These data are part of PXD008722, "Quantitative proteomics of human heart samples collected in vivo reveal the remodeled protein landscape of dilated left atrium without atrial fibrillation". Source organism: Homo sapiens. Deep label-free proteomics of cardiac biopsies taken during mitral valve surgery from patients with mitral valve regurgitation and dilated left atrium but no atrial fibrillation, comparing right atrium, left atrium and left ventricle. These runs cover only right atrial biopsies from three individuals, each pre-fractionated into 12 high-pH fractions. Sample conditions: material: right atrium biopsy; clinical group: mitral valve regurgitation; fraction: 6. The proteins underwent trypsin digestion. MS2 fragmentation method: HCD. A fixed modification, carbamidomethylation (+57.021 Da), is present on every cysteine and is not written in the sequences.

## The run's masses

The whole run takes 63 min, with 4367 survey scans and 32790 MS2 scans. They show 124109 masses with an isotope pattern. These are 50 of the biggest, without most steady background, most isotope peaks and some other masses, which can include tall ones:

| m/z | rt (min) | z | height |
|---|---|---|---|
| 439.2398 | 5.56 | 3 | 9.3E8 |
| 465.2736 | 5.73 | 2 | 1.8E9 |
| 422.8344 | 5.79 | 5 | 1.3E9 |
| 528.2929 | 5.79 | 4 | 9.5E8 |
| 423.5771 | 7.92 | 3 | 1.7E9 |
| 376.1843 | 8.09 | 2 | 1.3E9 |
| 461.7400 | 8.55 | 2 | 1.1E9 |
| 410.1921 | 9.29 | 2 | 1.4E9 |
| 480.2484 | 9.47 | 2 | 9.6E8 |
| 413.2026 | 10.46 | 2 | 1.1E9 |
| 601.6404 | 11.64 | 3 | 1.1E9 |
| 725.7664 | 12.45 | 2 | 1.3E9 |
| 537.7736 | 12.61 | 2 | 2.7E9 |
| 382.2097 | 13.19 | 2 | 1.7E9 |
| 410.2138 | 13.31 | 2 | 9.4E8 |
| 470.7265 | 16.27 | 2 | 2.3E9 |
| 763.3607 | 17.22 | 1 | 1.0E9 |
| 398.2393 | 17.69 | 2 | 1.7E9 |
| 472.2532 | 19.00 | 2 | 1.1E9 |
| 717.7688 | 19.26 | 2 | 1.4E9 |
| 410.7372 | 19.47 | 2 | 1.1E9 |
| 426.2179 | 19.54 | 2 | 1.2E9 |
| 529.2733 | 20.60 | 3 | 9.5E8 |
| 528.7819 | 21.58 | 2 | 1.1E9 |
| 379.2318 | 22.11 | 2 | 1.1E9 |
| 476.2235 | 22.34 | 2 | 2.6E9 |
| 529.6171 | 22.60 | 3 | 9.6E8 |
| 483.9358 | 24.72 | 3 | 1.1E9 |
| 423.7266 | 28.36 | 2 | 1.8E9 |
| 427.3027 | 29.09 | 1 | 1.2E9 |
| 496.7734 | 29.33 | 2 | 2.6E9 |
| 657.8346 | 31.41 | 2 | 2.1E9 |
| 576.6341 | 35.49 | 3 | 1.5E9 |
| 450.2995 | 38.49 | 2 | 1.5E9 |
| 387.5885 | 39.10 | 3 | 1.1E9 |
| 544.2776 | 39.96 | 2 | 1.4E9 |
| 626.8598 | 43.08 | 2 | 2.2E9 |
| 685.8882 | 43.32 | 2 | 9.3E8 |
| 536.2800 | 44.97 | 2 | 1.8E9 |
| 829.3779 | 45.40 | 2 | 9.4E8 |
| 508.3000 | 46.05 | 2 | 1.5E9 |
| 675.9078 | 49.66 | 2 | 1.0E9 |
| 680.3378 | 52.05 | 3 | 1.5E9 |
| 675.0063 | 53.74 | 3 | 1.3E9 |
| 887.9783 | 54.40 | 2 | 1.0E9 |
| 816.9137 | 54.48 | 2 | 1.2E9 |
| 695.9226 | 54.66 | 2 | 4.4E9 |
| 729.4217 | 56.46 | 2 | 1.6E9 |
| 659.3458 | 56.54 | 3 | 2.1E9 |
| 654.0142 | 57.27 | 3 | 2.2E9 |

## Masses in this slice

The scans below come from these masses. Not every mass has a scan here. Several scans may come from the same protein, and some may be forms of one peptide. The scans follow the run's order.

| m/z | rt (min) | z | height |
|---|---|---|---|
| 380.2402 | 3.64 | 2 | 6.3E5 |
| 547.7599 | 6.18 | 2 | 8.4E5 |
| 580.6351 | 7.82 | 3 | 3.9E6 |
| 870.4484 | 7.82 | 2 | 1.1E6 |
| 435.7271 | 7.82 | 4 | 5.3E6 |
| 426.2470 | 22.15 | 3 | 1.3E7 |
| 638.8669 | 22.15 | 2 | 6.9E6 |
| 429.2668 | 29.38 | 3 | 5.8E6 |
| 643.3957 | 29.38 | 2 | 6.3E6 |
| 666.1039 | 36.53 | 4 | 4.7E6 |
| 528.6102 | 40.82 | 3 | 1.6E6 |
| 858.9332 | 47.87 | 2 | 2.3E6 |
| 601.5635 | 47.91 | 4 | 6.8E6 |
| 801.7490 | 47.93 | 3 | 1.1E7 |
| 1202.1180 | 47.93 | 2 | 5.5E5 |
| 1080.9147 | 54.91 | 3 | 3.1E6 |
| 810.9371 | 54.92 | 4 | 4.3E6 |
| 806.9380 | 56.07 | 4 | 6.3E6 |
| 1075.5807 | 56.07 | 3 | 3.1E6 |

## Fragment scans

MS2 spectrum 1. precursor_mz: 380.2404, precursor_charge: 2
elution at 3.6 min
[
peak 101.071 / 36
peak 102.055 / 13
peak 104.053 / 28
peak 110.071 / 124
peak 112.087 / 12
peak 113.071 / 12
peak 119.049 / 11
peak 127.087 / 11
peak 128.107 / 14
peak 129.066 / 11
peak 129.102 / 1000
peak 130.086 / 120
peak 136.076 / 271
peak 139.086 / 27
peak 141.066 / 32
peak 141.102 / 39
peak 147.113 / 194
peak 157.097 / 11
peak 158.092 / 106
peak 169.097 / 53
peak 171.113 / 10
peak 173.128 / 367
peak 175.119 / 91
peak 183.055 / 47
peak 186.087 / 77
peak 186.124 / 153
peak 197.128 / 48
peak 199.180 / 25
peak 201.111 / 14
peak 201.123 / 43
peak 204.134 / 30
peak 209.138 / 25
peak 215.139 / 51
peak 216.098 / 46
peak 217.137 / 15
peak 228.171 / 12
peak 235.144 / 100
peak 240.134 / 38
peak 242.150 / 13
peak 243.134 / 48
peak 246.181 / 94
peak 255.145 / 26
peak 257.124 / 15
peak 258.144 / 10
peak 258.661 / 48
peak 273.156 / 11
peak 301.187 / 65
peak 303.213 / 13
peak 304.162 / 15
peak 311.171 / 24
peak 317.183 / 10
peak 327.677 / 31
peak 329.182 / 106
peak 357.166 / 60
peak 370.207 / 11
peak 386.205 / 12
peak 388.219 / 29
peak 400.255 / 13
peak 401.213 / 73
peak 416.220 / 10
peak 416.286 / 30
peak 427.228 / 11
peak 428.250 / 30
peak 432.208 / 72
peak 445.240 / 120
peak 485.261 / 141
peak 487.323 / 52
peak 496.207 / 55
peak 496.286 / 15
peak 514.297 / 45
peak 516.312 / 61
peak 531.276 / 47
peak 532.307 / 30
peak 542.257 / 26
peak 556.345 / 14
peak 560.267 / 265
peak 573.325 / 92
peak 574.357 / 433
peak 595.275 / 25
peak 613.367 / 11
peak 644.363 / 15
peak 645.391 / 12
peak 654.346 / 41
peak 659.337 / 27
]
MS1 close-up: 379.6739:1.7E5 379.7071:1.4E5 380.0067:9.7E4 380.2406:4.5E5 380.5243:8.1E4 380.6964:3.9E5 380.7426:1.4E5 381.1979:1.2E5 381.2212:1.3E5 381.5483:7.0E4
Putative peptide: GKSAGLVK
Assignment confidence: 0.99
Peak annotations: 147.113 [y1+ +K], 246.181 [y2+ +V], 416.286 [y4+ +GL], 487.323 [y5+ +A], 574.357 [y6+ +S], 186.124 [b2+ +GK], 273.156 [b3+ +S], 401.213 [b5+ +AG], 201.111 [b5++], 514.297 [b6+ +L], 613.367 [b7+ +V], 129.102 [y1-H2O+], 130.086 [y1-NH3+], 228.171 [y2-H2O+], 556.345 [y6-H2O+], 169.097 [b2-NH3+], 255.145 [b3-H2O+], 496.286 [b6-H2O+], 216.098 [int SAG], 242.150 [int AGL], 329.182 [int SAGL]
Likely co-fragmented peptide: TVDGPSGK, charge 2, m/z 380.70; its peaks: 201.123 [b2+], 204.134 [y2+], 388.219 [y4+], 445.240 [y5+], 560.267 [y6+], 659.337 [y7+]

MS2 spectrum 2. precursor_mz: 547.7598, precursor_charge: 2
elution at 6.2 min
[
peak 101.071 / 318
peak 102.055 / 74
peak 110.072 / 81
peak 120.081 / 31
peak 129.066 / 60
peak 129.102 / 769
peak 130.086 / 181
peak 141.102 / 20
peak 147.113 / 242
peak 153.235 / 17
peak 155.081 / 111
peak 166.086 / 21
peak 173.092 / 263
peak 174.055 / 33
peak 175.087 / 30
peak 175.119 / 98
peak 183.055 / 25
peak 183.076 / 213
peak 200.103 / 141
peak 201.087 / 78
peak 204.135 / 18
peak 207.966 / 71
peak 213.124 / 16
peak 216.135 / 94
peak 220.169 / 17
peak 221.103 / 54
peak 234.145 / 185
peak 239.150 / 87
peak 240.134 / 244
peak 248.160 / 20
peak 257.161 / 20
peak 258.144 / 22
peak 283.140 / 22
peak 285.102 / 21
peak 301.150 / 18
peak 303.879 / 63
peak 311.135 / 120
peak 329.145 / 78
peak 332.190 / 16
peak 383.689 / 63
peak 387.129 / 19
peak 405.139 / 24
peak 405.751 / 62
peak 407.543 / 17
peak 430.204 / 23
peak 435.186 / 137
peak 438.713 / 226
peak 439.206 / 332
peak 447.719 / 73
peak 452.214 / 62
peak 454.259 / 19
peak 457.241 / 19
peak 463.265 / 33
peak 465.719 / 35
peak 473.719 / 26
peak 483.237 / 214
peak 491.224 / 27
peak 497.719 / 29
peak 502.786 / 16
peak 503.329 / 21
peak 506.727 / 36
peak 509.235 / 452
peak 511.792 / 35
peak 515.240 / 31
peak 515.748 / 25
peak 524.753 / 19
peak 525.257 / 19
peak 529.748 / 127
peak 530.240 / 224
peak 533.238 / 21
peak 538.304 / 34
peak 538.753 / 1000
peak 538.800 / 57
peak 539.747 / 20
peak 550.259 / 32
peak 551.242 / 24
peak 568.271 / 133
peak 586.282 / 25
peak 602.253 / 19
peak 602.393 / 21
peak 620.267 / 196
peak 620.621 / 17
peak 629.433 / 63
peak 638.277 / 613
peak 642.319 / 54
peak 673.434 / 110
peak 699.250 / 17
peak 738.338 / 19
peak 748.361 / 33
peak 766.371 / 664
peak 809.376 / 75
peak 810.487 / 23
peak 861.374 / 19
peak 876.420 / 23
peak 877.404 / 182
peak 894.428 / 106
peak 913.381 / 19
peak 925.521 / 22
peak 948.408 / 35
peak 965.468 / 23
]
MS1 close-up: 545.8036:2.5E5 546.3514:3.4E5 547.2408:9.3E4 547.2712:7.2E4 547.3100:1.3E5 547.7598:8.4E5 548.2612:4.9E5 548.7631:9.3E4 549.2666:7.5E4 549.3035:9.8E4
Putative peptide: EAQKEGW[+31.9898]SK
Assignment confidence: 0.90
Peak annotations: 147.113 [y1+ +K], 234.145 [y2+ +S], 452.214 [y3+ +W[+31.9898]], 509.235 [y4+ +G], 638.277 [y5+ +E], 766.371 [y6+ +K], 383.689 [y6++], 894.428 [y7+ +Q], 447.719 [y7++], 965.468 [y8+ +A], 483.237 [y8++], 201.087 [b2+ +EA], 329.145 [b3+ +Q], 457.241 [b4+ +K], 586.282 [b5+ +E], 861.374 [b7+ +GW[+31.9898]], 948.408 [b8+ +S], 129.102 [y1-H2O+], 130.086 [y1-NH3+], 216.135 [y2-H2O+], 435.186 [y3-NH3+], 491.224 [y4-H2O+], 620.267 [y5-H2O+], 748.361 [y6-H2O+], 876.420 [y7-H2O+], 877.404 [y7-NH3+], 438.713 [y7-H2O++], 439.206 [y7-NH3++], 183.076 [b2-H2O+], 311.135 [b3-H2O+], 568.271 [b5-H2O+], 102.055 [a1+], 173.092 [a2+], 301.150 [a3+], 538.753 [p-H2O++], 200.103 [int AQ], 240.134 [int KE-H2O], 257.161 [int QK], 258.144 [int KE], 387.129 [int EGW[+31.9898]-H2O], 405.139 [int EGW[+31.9898]], 533.238 [int KEGW[+31.9898]], 101.071 [imm. Q]

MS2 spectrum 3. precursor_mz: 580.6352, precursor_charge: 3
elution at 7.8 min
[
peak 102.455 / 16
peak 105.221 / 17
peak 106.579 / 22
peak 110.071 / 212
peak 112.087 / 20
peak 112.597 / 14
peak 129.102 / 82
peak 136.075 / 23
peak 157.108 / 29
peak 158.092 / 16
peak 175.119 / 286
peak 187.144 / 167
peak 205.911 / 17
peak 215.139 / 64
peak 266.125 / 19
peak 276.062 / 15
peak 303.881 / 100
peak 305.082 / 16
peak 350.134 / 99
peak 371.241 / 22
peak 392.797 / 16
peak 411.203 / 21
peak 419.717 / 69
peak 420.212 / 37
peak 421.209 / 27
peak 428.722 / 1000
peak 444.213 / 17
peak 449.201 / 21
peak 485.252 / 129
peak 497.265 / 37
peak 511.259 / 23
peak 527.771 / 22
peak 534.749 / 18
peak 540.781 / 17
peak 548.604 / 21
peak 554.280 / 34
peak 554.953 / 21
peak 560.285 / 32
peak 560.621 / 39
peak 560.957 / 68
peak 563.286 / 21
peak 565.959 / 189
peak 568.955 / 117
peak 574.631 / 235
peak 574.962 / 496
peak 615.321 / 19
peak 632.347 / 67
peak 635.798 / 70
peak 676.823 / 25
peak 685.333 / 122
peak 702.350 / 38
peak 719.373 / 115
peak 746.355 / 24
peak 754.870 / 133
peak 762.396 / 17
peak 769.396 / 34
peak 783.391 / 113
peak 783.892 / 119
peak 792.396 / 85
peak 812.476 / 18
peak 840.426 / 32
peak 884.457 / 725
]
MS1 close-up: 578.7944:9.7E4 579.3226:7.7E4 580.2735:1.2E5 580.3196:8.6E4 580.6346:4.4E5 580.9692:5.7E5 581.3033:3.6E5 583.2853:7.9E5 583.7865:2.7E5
Putative peptide: TLRVQGNDHSATRER
Assignment confidence: 0.99
Peak annotations: 175.119 [y1+ +R], 632.347 [y5+], 719.373 [y6+ +S], 428.722 [y7++ +H], 635.798 [y11++], 685.333 [y12++ +V], 215.139 [b2+ +TL], 371.241 [b3+ +R], 884.457 [b8+], 511.259 [b9++ +H], 783.391 [b14++], 157.108 [y1-H2O+], 158.092 [y1-NH3+], 615.321 [y5-NH3+], 702.350 [y6-NH3+], 419.717 [y7-H2O++], 420.212 [y7-NH3++], 534.749 [y9-NH3++], 676.823 [y12-NH3++], 754.870 [y13-NH3++], 187.144 [a2+], 574.631 [p-H2O+++], 574.962 [p-NH3+++], 110.071 [imm. H], 112.087 [imm. R-NH3], 783.892 [b14++ isotope]

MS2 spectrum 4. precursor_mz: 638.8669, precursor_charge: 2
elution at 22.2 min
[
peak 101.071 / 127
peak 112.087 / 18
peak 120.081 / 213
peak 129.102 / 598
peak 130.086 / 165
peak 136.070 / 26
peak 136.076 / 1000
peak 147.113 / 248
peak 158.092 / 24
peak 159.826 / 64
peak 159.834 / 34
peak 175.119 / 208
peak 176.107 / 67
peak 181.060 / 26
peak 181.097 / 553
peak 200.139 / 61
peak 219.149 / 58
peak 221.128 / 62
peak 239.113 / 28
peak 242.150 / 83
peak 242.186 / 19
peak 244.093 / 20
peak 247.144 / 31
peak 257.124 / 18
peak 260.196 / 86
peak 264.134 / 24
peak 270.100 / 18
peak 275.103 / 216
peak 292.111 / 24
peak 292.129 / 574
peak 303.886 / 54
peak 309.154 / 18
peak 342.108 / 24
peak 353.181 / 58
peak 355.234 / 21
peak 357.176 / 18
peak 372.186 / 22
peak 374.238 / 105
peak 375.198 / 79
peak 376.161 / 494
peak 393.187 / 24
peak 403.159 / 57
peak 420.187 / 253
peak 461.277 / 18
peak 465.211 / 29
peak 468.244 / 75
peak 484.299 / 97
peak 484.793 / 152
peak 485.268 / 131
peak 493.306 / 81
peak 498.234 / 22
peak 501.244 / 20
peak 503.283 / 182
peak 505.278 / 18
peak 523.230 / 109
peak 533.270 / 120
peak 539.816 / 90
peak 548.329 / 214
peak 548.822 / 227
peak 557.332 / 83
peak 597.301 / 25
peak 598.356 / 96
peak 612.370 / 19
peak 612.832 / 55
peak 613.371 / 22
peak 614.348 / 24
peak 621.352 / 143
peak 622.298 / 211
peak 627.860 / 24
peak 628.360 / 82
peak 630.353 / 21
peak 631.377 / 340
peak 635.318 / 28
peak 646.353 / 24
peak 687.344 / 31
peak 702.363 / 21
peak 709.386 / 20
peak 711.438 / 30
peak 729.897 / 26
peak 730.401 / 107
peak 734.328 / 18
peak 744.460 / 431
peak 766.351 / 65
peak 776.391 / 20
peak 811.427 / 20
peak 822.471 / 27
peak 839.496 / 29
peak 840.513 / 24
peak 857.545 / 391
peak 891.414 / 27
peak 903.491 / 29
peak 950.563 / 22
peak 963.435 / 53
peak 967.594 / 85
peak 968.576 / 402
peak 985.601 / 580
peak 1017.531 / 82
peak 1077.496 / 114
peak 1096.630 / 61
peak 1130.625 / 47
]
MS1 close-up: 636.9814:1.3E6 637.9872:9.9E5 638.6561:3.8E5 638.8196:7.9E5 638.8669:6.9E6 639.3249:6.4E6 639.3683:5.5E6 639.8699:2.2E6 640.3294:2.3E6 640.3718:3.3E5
Putative peptide: YQQLIKENLK
Assignment confidence: 0.99
Peak annotations: 147.113 [y1+ +K], 260.196 [y2+ +L], 374.238 [y3+ +N], 503.283 [y4+ +E], 631.377 [y5+ +K], 744.460 [y6+ +I], 857.545 [y7+ +L], 985.601 [y8+ +Q], 493.306 [y8++], 557.332 [y9++ +Q], 292.129 [b2+ +YQ], 420.187 [b3+ +Q], 533.270 [b4+ +L], 646.353 [b5+ +I], 903.491 [b7+ +KE], 1017.531 [b8+ +N], 1130.625 [b9+ +L], 129.102 [y1-H2O+], 130.086 [y1-NH3+], 242.186 [y2-H2O+], 485.268 [y4-H2O+], 613.371 [y5-H2O+], 614.348 [y5-NH3+], 840.513 [y7-NH3+], 967.594 [y8-H2O+], 968.576 [y8-NH3+], 484.299 [y8-H2O++], 484.793 [y8-NH3++], 1096.630 [y9-NH3+], 548.329 [y9-H2O++], 548.822 [y9-NH3++], 275.103 [b2-NH3+], 403.159 [b3-NH3+], 264.134 [a2+], 505.278 [a4+], 630.353 [p-NH3++], 242.150 [int QL], 244.093 [int EN], 257.124 [int QQ], 355.234 [int QLI], 357.176 [int ENL], 372.186 [int KEN], 101.071 [imm. Q], 136.076 [imm. Y]

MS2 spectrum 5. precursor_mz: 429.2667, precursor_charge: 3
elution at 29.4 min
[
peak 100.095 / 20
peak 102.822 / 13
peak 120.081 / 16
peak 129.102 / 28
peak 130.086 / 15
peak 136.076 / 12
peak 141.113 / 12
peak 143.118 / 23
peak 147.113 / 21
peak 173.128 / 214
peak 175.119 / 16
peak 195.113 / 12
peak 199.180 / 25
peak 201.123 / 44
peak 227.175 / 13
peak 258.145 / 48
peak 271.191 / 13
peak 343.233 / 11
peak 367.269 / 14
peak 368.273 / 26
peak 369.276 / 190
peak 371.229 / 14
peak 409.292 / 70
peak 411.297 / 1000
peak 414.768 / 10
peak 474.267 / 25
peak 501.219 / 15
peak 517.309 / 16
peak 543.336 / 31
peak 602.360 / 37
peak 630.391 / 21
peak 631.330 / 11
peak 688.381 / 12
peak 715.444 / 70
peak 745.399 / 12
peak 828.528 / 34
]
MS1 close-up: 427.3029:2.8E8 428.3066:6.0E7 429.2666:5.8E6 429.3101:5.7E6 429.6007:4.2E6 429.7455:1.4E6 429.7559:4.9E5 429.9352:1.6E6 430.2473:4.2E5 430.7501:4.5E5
Putative peptide: SLSGLILKNNVK
Assignment confidence: 0.99
Peak annotations: 147.113 [y1+ +K], 474.267 [y4+ +NNV], 602.360 [y5+ +K], 715.444 [y6+ +L], 828.528 [y7+ +I], 414.768 [y7++], 543.336 [y10++ +SGL], 201.123 [b2+ +SL], 129.102 [y1-H2O+], 130.086 [y1-NH3+], 173.128 [a2+], 258.145 [int LSG], 371.229 [int LSGL]

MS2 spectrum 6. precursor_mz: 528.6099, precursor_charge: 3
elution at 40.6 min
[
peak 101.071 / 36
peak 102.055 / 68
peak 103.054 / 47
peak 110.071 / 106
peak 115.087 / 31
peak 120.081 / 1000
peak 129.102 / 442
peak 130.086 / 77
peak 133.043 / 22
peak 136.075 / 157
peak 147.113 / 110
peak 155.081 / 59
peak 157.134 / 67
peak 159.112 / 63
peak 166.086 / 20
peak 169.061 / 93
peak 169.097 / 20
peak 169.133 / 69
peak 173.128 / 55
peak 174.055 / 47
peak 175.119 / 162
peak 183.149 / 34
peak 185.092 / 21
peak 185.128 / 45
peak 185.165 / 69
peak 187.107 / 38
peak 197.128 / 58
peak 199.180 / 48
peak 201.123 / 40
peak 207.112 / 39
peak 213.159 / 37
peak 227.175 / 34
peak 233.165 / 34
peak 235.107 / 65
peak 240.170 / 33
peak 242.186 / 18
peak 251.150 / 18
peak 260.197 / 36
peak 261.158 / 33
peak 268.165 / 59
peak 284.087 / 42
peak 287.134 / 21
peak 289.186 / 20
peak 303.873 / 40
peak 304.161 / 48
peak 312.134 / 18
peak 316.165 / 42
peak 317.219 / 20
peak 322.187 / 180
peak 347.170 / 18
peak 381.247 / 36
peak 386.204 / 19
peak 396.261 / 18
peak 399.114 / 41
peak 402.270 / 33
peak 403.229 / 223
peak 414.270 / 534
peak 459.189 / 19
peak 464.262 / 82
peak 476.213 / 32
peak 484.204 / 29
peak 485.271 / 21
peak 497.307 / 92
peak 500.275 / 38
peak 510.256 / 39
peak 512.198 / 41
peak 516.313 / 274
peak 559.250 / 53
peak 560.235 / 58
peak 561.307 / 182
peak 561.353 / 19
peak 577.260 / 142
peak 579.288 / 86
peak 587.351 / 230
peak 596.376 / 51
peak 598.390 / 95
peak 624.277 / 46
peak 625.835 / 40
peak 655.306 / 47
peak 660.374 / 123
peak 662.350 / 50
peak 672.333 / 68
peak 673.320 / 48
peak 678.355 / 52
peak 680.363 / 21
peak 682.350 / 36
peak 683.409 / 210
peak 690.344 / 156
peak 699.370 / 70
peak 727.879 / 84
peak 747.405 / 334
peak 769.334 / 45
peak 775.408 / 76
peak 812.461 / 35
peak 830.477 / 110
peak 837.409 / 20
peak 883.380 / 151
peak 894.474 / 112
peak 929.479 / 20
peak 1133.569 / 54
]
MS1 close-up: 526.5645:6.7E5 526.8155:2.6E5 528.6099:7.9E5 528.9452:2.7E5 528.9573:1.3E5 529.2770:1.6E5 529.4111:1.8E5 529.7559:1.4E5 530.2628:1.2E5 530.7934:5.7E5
Putative peptide: W[+31.9898]KETLFSVM[+15.9949]PGLK
Assignment confidence: 0.85
Not ruled out: other, probability 0.15
Peak annotations: 147.113 [y1+ +K], 260.197 [y2+ +L], 317.219 [y3+ +G], 159.112 [y3++], 414.270 [y4+ +P], 561.307 [y5+ +M[+15.9949]], 660.374 [y6+ +V], 747.405 [y7+ +S], 894.474 [y8+ +F], 347.170 [b2+ +W[+31.9898]K], 476.213 [b3+ +E], 577.260 [b4+ +T], 690.344 [b5+ +L], 837.409 [b6+ +F], 129.102 [y1-H2O+], 130.086 [y1-NH3+], 242.186 [y2-H2O+], 396.261 [y4-H2O+], 497.307 [y5-CH4SO+], 596.376 [y6-CH4SO+], 683.409 [y7-CH4SO+], 830.477 [y8-CH4SO+], 459.189 [b3-NH3+], 559.250 [b4-H2O+], 560.235 [b4-NH3+], 672.333 [b5-H2O+], 673.320 [b5-NH3+], 662.350 [a5+], 268.165 [int PGL], 102.055 [imm. E], 120.081 [imm. F]

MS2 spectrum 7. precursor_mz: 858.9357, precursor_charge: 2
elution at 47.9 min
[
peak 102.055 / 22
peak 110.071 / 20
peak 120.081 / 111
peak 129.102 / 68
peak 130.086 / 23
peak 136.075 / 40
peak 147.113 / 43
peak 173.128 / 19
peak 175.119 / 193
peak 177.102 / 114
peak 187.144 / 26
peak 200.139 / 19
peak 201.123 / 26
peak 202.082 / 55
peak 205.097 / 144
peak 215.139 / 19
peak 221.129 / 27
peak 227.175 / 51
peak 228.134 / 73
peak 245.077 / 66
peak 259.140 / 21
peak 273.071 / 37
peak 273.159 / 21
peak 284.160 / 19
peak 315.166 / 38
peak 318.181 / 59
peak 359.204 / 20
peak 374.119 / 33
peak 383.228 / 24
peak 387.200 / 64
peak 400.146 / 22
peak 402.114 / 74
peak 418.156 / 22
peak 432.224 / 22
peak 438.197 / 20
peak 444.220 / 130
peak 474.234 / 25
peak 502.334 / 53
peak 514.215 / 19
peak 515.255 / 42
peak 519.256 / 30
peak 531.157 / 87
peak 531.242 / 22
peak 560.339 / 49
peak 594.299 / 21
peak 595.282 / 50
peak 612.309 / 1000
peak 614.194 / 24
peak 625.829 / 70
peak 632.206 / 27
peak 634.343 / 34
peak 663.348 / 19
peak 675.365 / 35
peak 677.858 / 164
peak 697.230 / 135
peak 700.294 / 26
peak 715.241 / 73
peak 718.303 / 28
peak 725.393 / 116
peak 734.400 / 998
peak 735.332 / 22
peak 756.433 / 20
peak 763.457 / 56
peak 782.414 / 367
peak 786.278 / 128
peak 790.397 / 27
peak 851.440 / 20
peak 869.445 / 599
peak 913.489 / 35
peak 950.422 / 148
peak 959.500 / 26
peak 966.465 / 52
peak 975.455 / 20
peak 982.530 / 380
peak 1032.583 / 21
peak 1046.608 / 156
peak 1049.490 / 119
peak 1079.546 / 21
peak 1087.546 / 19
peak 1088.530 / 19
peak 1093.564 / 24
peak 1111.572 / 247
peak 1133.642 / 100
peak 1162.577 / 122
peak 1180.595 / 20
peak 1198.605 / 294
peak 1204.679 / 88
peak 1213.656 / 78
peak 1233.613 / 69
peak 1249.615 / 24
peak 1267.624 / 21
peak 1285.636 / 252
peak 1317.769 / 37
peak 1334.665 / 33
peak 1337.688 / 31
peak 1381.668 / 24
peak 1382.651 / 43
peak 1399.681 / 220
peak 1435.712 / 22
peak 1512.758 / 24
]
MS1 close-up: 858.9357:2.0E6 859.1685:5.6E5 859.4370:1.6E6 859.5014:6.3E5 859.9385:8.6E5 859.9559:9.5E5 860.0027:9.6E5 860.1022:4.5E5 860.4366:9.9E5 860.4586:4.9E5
Putative peptide: GFLNSSELSGLPAGPDR
Assignment confidence: 0.99
Peak annotations: 175.119 [y1+ +R], 387.200 [y3+ +PD], 444.220 [y4+ +G], 515.255 [y5+ +A], 612.309 [y6+ +P], 725.393 [y7+ +L], 782.414 [y8+ +G], 869.445 [y9+ +S], 982.530 [y10+ +L], 1111.572 [y11+ +E], 1198.605 [y12+ +S], 1285.636 [y13+ +S], 1399.681 [y14+ +N], 1512.758 [y15+ +L], 205.097 [b2+ +GF], 318.181 [b3+ +L], 432.224 [b4+ +N], 519.256 [b5+ +S], 735.332 [b7+ +SE], 594.299 [y6-H2O+], 595.282 [y6-NH3+], 851.440 [y9-H2O+], 1093.564 [y11-H2O+], 1180.595 [y12-H2O+], 1267.624 [y13-H2O+], 1381.668 [y14-H2O+], 1382.651 [y14-NH3+], 718.303 [b7-NH3+], 1087.546 [b11-H2O+], 1088.530 [b11-NH3+], 177.102 [a2+], 173.128 [int LS-CO], 200.139 [int LN-CO], 201.123 [int LS], 202.082 [int NS], 228.134 [int LN], 315.166 [int LNS], 418.156 [int NSSE], 438.197 [int PAGPD], 102.055 [imm. E], 120.081 [imm. F]

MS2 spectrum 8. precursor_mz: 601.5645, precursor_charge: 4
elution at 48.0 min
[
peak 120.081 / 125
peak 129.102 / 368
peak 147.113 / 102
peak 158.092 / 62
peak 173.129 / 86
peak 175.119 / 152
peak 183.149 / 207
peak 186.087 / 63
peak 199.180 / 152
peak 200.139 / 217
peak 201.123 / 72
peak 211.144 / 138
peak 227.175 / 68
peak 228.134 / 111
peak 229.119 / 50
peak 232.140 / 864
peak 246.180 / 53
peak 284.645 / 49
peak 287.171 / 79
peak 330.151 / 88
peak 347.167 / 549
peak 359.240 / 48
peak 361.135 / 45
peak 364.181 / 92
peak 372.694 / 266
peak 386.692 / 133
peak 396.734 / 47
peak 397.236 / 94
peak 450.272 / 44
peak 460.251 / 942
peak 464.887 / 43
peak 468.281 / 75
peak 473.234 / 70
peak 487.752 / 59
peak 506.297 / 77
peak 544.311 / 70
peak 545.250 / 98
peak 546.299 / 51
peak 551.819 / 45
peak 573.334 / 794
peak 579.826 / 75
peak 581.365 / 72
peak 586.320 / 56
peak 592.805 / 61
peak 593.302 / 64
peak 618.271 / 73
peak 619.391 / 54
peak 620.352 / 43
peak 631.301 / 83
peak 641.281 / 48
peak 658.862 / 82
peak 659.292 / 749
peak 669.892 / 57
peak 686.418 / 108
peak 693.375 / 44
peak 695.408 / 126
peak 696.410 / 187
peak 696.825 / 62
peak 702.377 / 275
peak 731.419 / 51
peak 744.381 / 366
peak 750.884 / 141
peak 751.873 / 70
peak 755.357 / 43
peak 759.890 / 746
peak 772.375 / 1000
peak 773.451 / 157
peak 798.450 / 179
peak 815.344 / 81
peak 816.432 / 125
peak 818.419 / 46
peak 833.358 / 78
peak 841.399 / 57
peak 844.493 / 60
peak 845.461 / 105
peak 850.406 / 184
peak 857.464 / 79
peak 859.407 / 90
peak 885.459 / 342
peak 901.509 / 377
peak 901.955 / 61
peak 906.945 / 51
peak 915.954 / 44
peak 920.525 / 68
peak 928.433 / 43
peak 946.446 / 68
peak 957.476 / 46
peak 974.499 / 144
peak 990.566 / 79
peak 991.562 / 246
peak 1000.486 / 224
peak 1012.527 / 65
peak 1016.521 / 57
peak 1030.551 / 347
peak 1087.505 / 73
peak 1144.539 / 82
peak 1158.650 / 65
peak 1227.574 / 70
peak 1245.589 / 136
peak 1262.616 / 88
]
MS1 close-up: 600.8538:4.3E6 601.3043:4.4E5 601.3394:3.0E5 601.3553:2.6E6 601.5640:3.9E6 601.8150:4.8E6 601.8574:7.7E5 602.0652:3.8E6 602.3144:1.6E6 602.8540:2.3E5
Putative peptide: ERVCNLIDSGTKEGASILLDGR
Assignment confidence: 0.99
Peak annotations: 175.119 [y1+ +R], 232.140 [y2+ +G], 347.167 [y3+ +D], 460.251 [y4+ +L], 573.334 [y5+ +L], 287.171 [y5++], 686.418 [y6+ +I], 773.451 [y7+ +S], 844.493 [y8+ +A], 901.509 [y9+ +G], 1030.551 [y10+ +E], 1158.650 [y11+ +K], 579.826 [y11++], 658.862 [y13++ +GT], 702.377 [y14++ +S], 759.890 [y15++ +D], 816.432 [y16++ +I], 545.250 [b4+], 659.292 [b5+ +N], 330.151 [b5++], 772.375 [b6+ +L], 386.692 [b6++], 885.459 [b7+ +I], 1000.486 [b8+ +D], 1144.539 [b10+ +SG], 1245.589 [b11+ +T], 751.873 [b13++ +KE], 859.407 [b16++ +GAS], 915.954 [b17++ +I], 158.092 [y1-NH3+], 693.375 [y14-H2O++], 750.884 [y15-H2O++], 641.281 [b5-H2O+], 755.357 [b6-NH3+], 1227.574 [b11-H2O+], 850.406 [b16-H2O++], 906.945 [b17-H2O++], 631.301 [a5+], 744.381 [a6+], 857.464 [a7+], 173.129 [int SI-CO], 199.180 [int LI-CO], 200.139 [int NL-CO], 201.123 [int SI], 227.175 [int LI], 228.134 [int NL], 229.119 [int ID], 361.135 [int DSGT]

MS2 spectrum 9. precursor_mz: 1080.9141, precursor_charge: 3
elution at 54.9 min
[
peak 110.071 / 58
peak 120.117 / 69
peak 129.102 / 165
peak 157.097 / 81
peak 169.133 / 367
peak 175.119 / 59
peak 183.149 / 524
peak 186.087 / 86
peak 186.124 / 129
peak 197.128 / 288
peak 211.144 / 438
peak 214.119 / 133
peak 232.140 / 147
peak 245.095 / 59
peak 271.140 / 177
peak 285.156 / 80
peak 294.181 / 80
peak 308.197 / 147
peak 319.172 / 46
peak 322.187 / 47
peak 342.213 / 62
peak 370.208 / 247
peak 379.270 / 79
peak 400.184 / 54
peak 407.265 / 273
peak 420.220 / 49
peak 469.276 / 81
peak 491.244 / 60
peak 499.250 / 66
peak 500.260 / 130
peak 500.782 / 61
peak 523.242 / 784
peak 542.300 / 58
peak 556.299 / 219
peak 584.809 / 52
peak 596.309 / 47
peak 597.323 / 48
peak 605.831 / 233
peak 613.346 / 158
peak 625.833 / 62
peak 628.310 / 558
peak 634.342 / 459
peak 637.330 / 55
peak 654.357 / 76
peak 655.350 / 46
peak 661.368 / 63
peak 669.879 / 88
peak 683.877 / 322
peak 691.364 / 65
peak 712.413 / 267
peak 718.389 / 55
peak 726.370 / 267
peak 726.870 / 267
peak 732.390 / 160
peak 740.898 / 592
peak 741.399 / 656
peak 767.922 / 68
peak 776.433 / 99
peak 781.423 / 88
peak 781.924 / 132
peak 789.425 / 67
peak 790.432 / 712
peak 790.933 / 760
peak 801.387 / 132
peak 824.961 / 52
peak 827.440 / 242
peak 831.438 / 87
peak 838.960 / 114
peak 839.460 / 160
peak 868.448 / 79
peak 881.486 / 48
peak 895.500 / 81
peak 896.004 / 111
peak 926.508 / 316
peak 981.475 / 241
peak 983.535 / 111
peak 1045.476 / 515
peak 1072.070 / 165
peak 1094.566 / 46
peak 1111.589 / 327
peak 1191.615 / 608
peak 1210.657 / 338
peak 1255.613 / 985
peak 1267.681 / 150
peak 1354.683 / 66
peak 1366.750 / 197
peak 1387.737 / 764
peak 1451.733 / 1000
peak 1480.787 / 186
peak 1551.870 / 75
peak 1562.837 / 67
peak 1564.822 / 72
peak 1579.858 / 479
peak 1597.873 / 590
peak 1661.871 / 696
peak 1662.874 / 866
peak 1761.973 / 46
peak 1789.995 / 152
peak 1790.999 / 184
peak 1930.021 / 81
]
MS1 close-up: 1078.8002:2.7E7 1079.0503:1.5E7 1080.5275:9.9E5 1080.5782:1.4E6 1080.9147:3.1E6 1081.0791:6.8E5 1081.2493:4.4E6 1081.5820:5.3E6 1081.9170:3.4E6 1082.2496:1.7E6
Putative peptide: KYAHLVDVGQVGVNVPIPVPLPM[+15.9949]FSFTGSR
Assignment confidence: 0.99
Peak annotations: 175.119 [y1+ +R], 319.172 [y3+ +GS], 420.220 [y4+ +T], 801.387 [y7+ +FSF], 1045.476 [y9+ +PM[+15.9949]], 523.242 [y9++], 1255.613 [y11+ +PL], 628.310 [y11++], 1354.683 [y12+ +V], 1451.733 [y13+ +P], 726.370 [y13++], 1564.822 [y14+ +I], 1661.871 [y15+ +P], 831.438 [y15++], 500.260 [b4+], 613.346 [b5+ +L], 712.413 [b6+ +V], 827.440 [b7+ +D], 926.508 [b8+ +V], 983.535 [b9+ +G], 1111.589 [b10+ +Q], 556.299 [b10++], 1210.657 [b11+ +V], 605.831 [b11++], 1267.681 [b12+ +G], 634.342 [b12++], 1366.750 [b13+ +V], 683.877 [b13++], 1480.787 [b14+ +N], 740.898 [b14++], 1579.858 [b15+ +V], 790.432 [b15++], 838.960 [b16++ +P], 1789.995 [b17+ +I], 895.500 [b17++], 981.475 [y9-CH4SO+], 491.244 [y9-CH4SO++], 1191.615 [y11-CH4SO+], 596.309 [y11-CH4SO++], 1387.737 [y13-CH4SO+], 1597.873 [y15-CH4SO+], 1094.566 [b10-NH3+], 597.323 [b11-NH3++], 625.833 [b12-NH3++], 732.390 [b14-NH3++], 1562.837 [b15-NH3+], 781.423 [b15-H2O++], 781.924 [b15-NH3++], 1551.870 [a15+], 129.102 [int VG-CO], 157.097 [int VG], 169.133 [int VP-CO], 183.149 [int PI-CO], 186.087 [int GQ], 186.124 [int VN-CO], 197.128 [int VP], 211.144 [int PI], 214.119 [int VN], 245.095 [int PM[+15.9949]], 271.140 [int GVN], 285.156 [int VGQ], 294.181 [int PVP], 308.197 [int PIP], 322.187 [int AHL], 370.208 [int VGVN], 400.184 [int DVGQ], 407.265 [int VPIP], 110.071 [imm. H], 726.870 [y13++ isotope], 741.399 [b14++ isotope], 790.933 [b15++ isotope], 839.460 [b16++ isotope], 896.004 [b17++ isotope], 1662.874 [y15+ isotope], 1790.999 [b17+ isotope]

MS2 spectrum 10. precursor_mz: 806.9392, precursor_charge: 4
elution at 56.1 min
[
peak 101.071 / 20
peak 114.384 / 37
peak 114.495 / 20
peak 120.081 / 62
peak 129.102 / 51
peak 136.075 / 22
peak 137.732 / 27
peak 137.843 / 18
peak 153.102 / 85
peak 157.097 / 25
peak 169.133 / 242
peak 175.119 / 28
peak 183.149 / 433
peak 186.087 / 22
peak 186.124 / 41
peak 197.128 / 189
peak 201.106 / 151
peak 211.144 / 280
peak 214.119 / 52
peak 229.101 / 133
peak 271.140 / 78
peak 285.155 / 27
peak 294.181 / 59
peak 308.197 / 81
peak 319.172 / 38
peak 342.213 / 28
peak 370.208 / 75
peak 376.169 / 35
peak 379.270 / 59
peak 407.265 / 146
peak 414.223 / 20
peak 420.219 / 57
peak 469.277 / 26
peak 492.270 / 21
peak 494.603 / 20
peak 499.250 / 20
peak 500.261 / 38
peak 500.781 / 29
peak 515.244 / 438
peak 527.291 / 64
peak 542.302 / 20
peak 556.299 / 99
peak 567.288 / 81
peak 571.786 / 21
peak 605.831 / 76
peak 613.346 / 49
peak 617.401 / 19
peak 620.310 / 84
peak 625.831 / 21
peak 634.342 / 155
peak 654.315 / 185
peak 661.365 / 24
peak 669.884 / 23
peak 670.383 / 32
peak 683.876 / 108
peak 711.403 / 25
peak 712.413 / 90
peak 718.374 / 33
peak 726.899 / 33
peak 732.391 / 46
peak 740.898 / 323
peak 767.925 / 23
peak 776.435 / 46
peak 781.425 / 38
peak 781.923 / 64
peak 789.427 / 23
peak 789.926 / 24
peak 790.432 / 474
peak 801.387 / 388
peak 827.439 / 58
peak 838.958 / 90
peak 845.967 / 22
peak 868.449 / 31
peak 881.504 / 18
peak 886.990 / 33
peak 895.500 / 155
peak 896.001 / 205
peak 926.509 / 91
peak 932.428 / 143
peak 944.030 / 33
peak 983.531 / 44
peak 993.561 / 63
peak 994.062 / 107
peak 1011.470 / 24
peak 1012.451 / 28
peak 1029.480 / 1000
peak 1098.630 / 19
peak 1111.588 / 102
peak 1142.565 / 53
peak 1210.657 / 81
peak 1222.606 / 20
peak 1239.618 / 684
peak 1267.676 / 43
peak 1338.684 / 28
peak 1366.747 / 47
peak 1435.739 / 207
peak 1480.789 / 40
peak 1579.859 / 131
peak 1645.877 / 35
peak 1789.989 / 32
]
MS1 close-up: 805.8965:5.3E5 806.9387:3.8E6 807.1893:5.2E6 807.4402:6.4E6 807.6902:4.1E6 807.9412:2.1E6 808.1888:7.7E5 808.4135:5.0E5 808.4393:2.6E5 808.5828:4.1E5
Against scan 9, this peptide measures about 15.99 Da lighter. Shared peaks include that scan's b15++, b16++, b17+, b17++, y1+, y3+, y4+ and y7+. Shifted by that mass, divided by the ion's charge: scan 9's y9+ to 1029.480, y9++ to 515.244, y11+ to 1239.618, y11++ to 620.310, y12+ to 1338.684.
Putative peptide: KYAHLVDVGQVGVNVPIPVPLPMFSFTGSR
Assignment confidence: 0.99
Peak annotations: 175.119 [y1+ +R], 319.172 [y3+ +GS], 420.219 [y4+ +T], 567.288 [y5+ +F], 654.315 [y6+ +S], 801.387 [y7+ +F], 932.428 [y8+ +M], 1029.480 [y9+ +P], 515.244 [y9++], 1142.565 [y10+ +L], 571.786 [y10++], 1239.618 [y11+ +P], 620.310 [y11++], 1338.684 [y12+ +V], 1435.739 [y13+ +P], 718.374 [y13++], 1645.877 [y15+ +PI], 500.261 [b4+], 613.346 [b5+ +L], 712.413 [b6+ +V], 827.439 [b7+ +D], 414.223 [b7++], 926.509 [b8+ +V], 983.531 [b9+ +G], 492.270 [b9++], 1111.588 [b10+ +Q], 556.299 [b10++], 1210.657 [b11+ +V], 605.831 [b11++], 1267.676 [b12+ +G], 634.342 [b12++], 1366.747 [b13+ +V], 683.876 [b13++], 1480.789 [b14+ +N], 740.898 [b14++], 1579.859 [b15+ +V], 790.432 [b15++], 527.291 [b15+++], 838.958 [b16++ +P], 1789.989 [b17+ +I], 895.500 [b17++], 944.030 [b18++ +P], 993.561 [b19++ +V], 1098.630 [b21++ +PL], 1011.470 [y9-H2O+], 1012.451 [y9-NH3+], 625.831 [b12-NH3++], 732.391 [b14-NH3++], 781.425 [b15-H2O++], 781.923 [b15-NH3++], 886.990 [b17-NH3++], 129.102 [int VG-CO], 157.097 [int VG], 169.133 [int VP-CO], 183.149 [int PI-CO], 186.087 [int GQ], 186.124 [int VN-CO], 197.128 [int VP], 201.106 [int PM-CO], 211.144 [int PI], 214.119 [int VN], 229.101 [int PM], 271.140 [int GVN], 285.155 [int VGQ], 294.181 [int PVP], 308.197 [int PIP], 370.208 [int VGVN], 376.169 [int PMF], 407.265 [int VPIP], 617.401 [int PIPVPL], 101.071 [imm. Q], 120.081 [imm. F], 136.075 [imm. Y], 896.001 [b17++ isotope], 994.062 [b19++ isotope]

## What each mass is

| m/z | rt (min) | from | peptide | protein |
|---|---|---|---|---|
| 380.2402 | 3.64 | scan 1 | GKSAGLVK | ITIH4 |
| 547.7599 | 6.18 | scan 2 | EAQKEGW[+31.9898]SK | TSFM |
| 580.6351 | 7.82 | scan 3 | TLRVQGNDHSATRER | ITIH4 |
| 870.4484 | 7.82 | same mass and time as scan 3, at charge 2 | TLRVQGNDHSATRER | ITIH4 |
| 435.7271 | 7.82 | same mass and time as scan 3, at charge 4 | TLRVQGNDHSATRER | ITIH4 |
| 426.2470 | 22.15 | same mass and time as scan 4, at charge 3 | YQQLIKENLK | ALDH6A1 |
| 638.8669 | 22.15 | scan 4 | YQQLIKENLK | ALDH6A1 |
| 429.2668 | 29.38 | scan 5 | SLSGLILKNNVK | TNPO1 (or a close relative) |
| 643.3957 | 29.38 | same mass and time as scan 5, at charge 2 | SLSGLILKNNVK | TNPO1 (or a close relative) |
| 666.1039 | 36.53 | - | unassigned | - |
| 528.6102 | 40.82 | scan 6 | W[+31.9898]KETLFSVM[+15.9949]PGLK | ITIH4 |
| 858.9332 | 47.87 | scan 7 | GFLNSSELSGLPAGPDR | TSFM |
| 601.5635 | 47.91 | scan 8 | ERVCNLIDSGTKEGASILLDGR | ALDH6A1 |
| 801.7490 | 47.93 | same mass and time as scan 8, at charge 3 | ERVCNLIDSGTKEGASILLDGR | ALDH6A1 |
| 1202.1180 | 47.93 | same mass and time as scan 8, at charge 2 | ERVCNLIDSGTKEGASILLDGR | ALDH6A1 |
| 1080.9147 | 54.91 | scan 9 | KYAHLVDVGQVGVNVPIPVPLPM[+15.9949]FSFTGSR | ALDH6A1 |
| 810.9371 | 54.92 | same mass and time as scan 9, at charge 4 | KYAHLVDVGQVGVNVPIPVPLPM[+15.9949]FSFTGSR | ALDH6A1 |
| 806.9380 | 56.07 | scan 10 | KYAHLVDVGQVGVNVPIPVPLPMFSFTGSR | ALDH6A1 |
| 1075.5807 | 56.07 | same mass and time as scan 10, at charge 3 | KYAHLVDVGQVGVNVPIPVPLPMFSFTGSR | ALDH6A1 |

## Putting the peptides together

- Scans 1, 3 and 6: 3 peptides of Inter-alpha-trypsin inhibitor heavy chain H4 (ITIH4, Q14624). These scans cover residues 112-119, 814-826 and 896-910 of its 930 residues.
- Scans 2 and 7: 2 peptides of Elongation factor Ts, mitochondrial (TSFM, P43897). These scans cover residues 85-93 and 162-178 of its 325 residues.
- Scans 4, 8, 9 and 10: 3 peptides of Methylmalonate-semialdehyde/malonate-semialdehyde dehydrogenase [acylating], mitochondrial (ALDH6A1, Q02252). These scans cover residues 108-117, 365-386 and 459-488 of its 535 residues.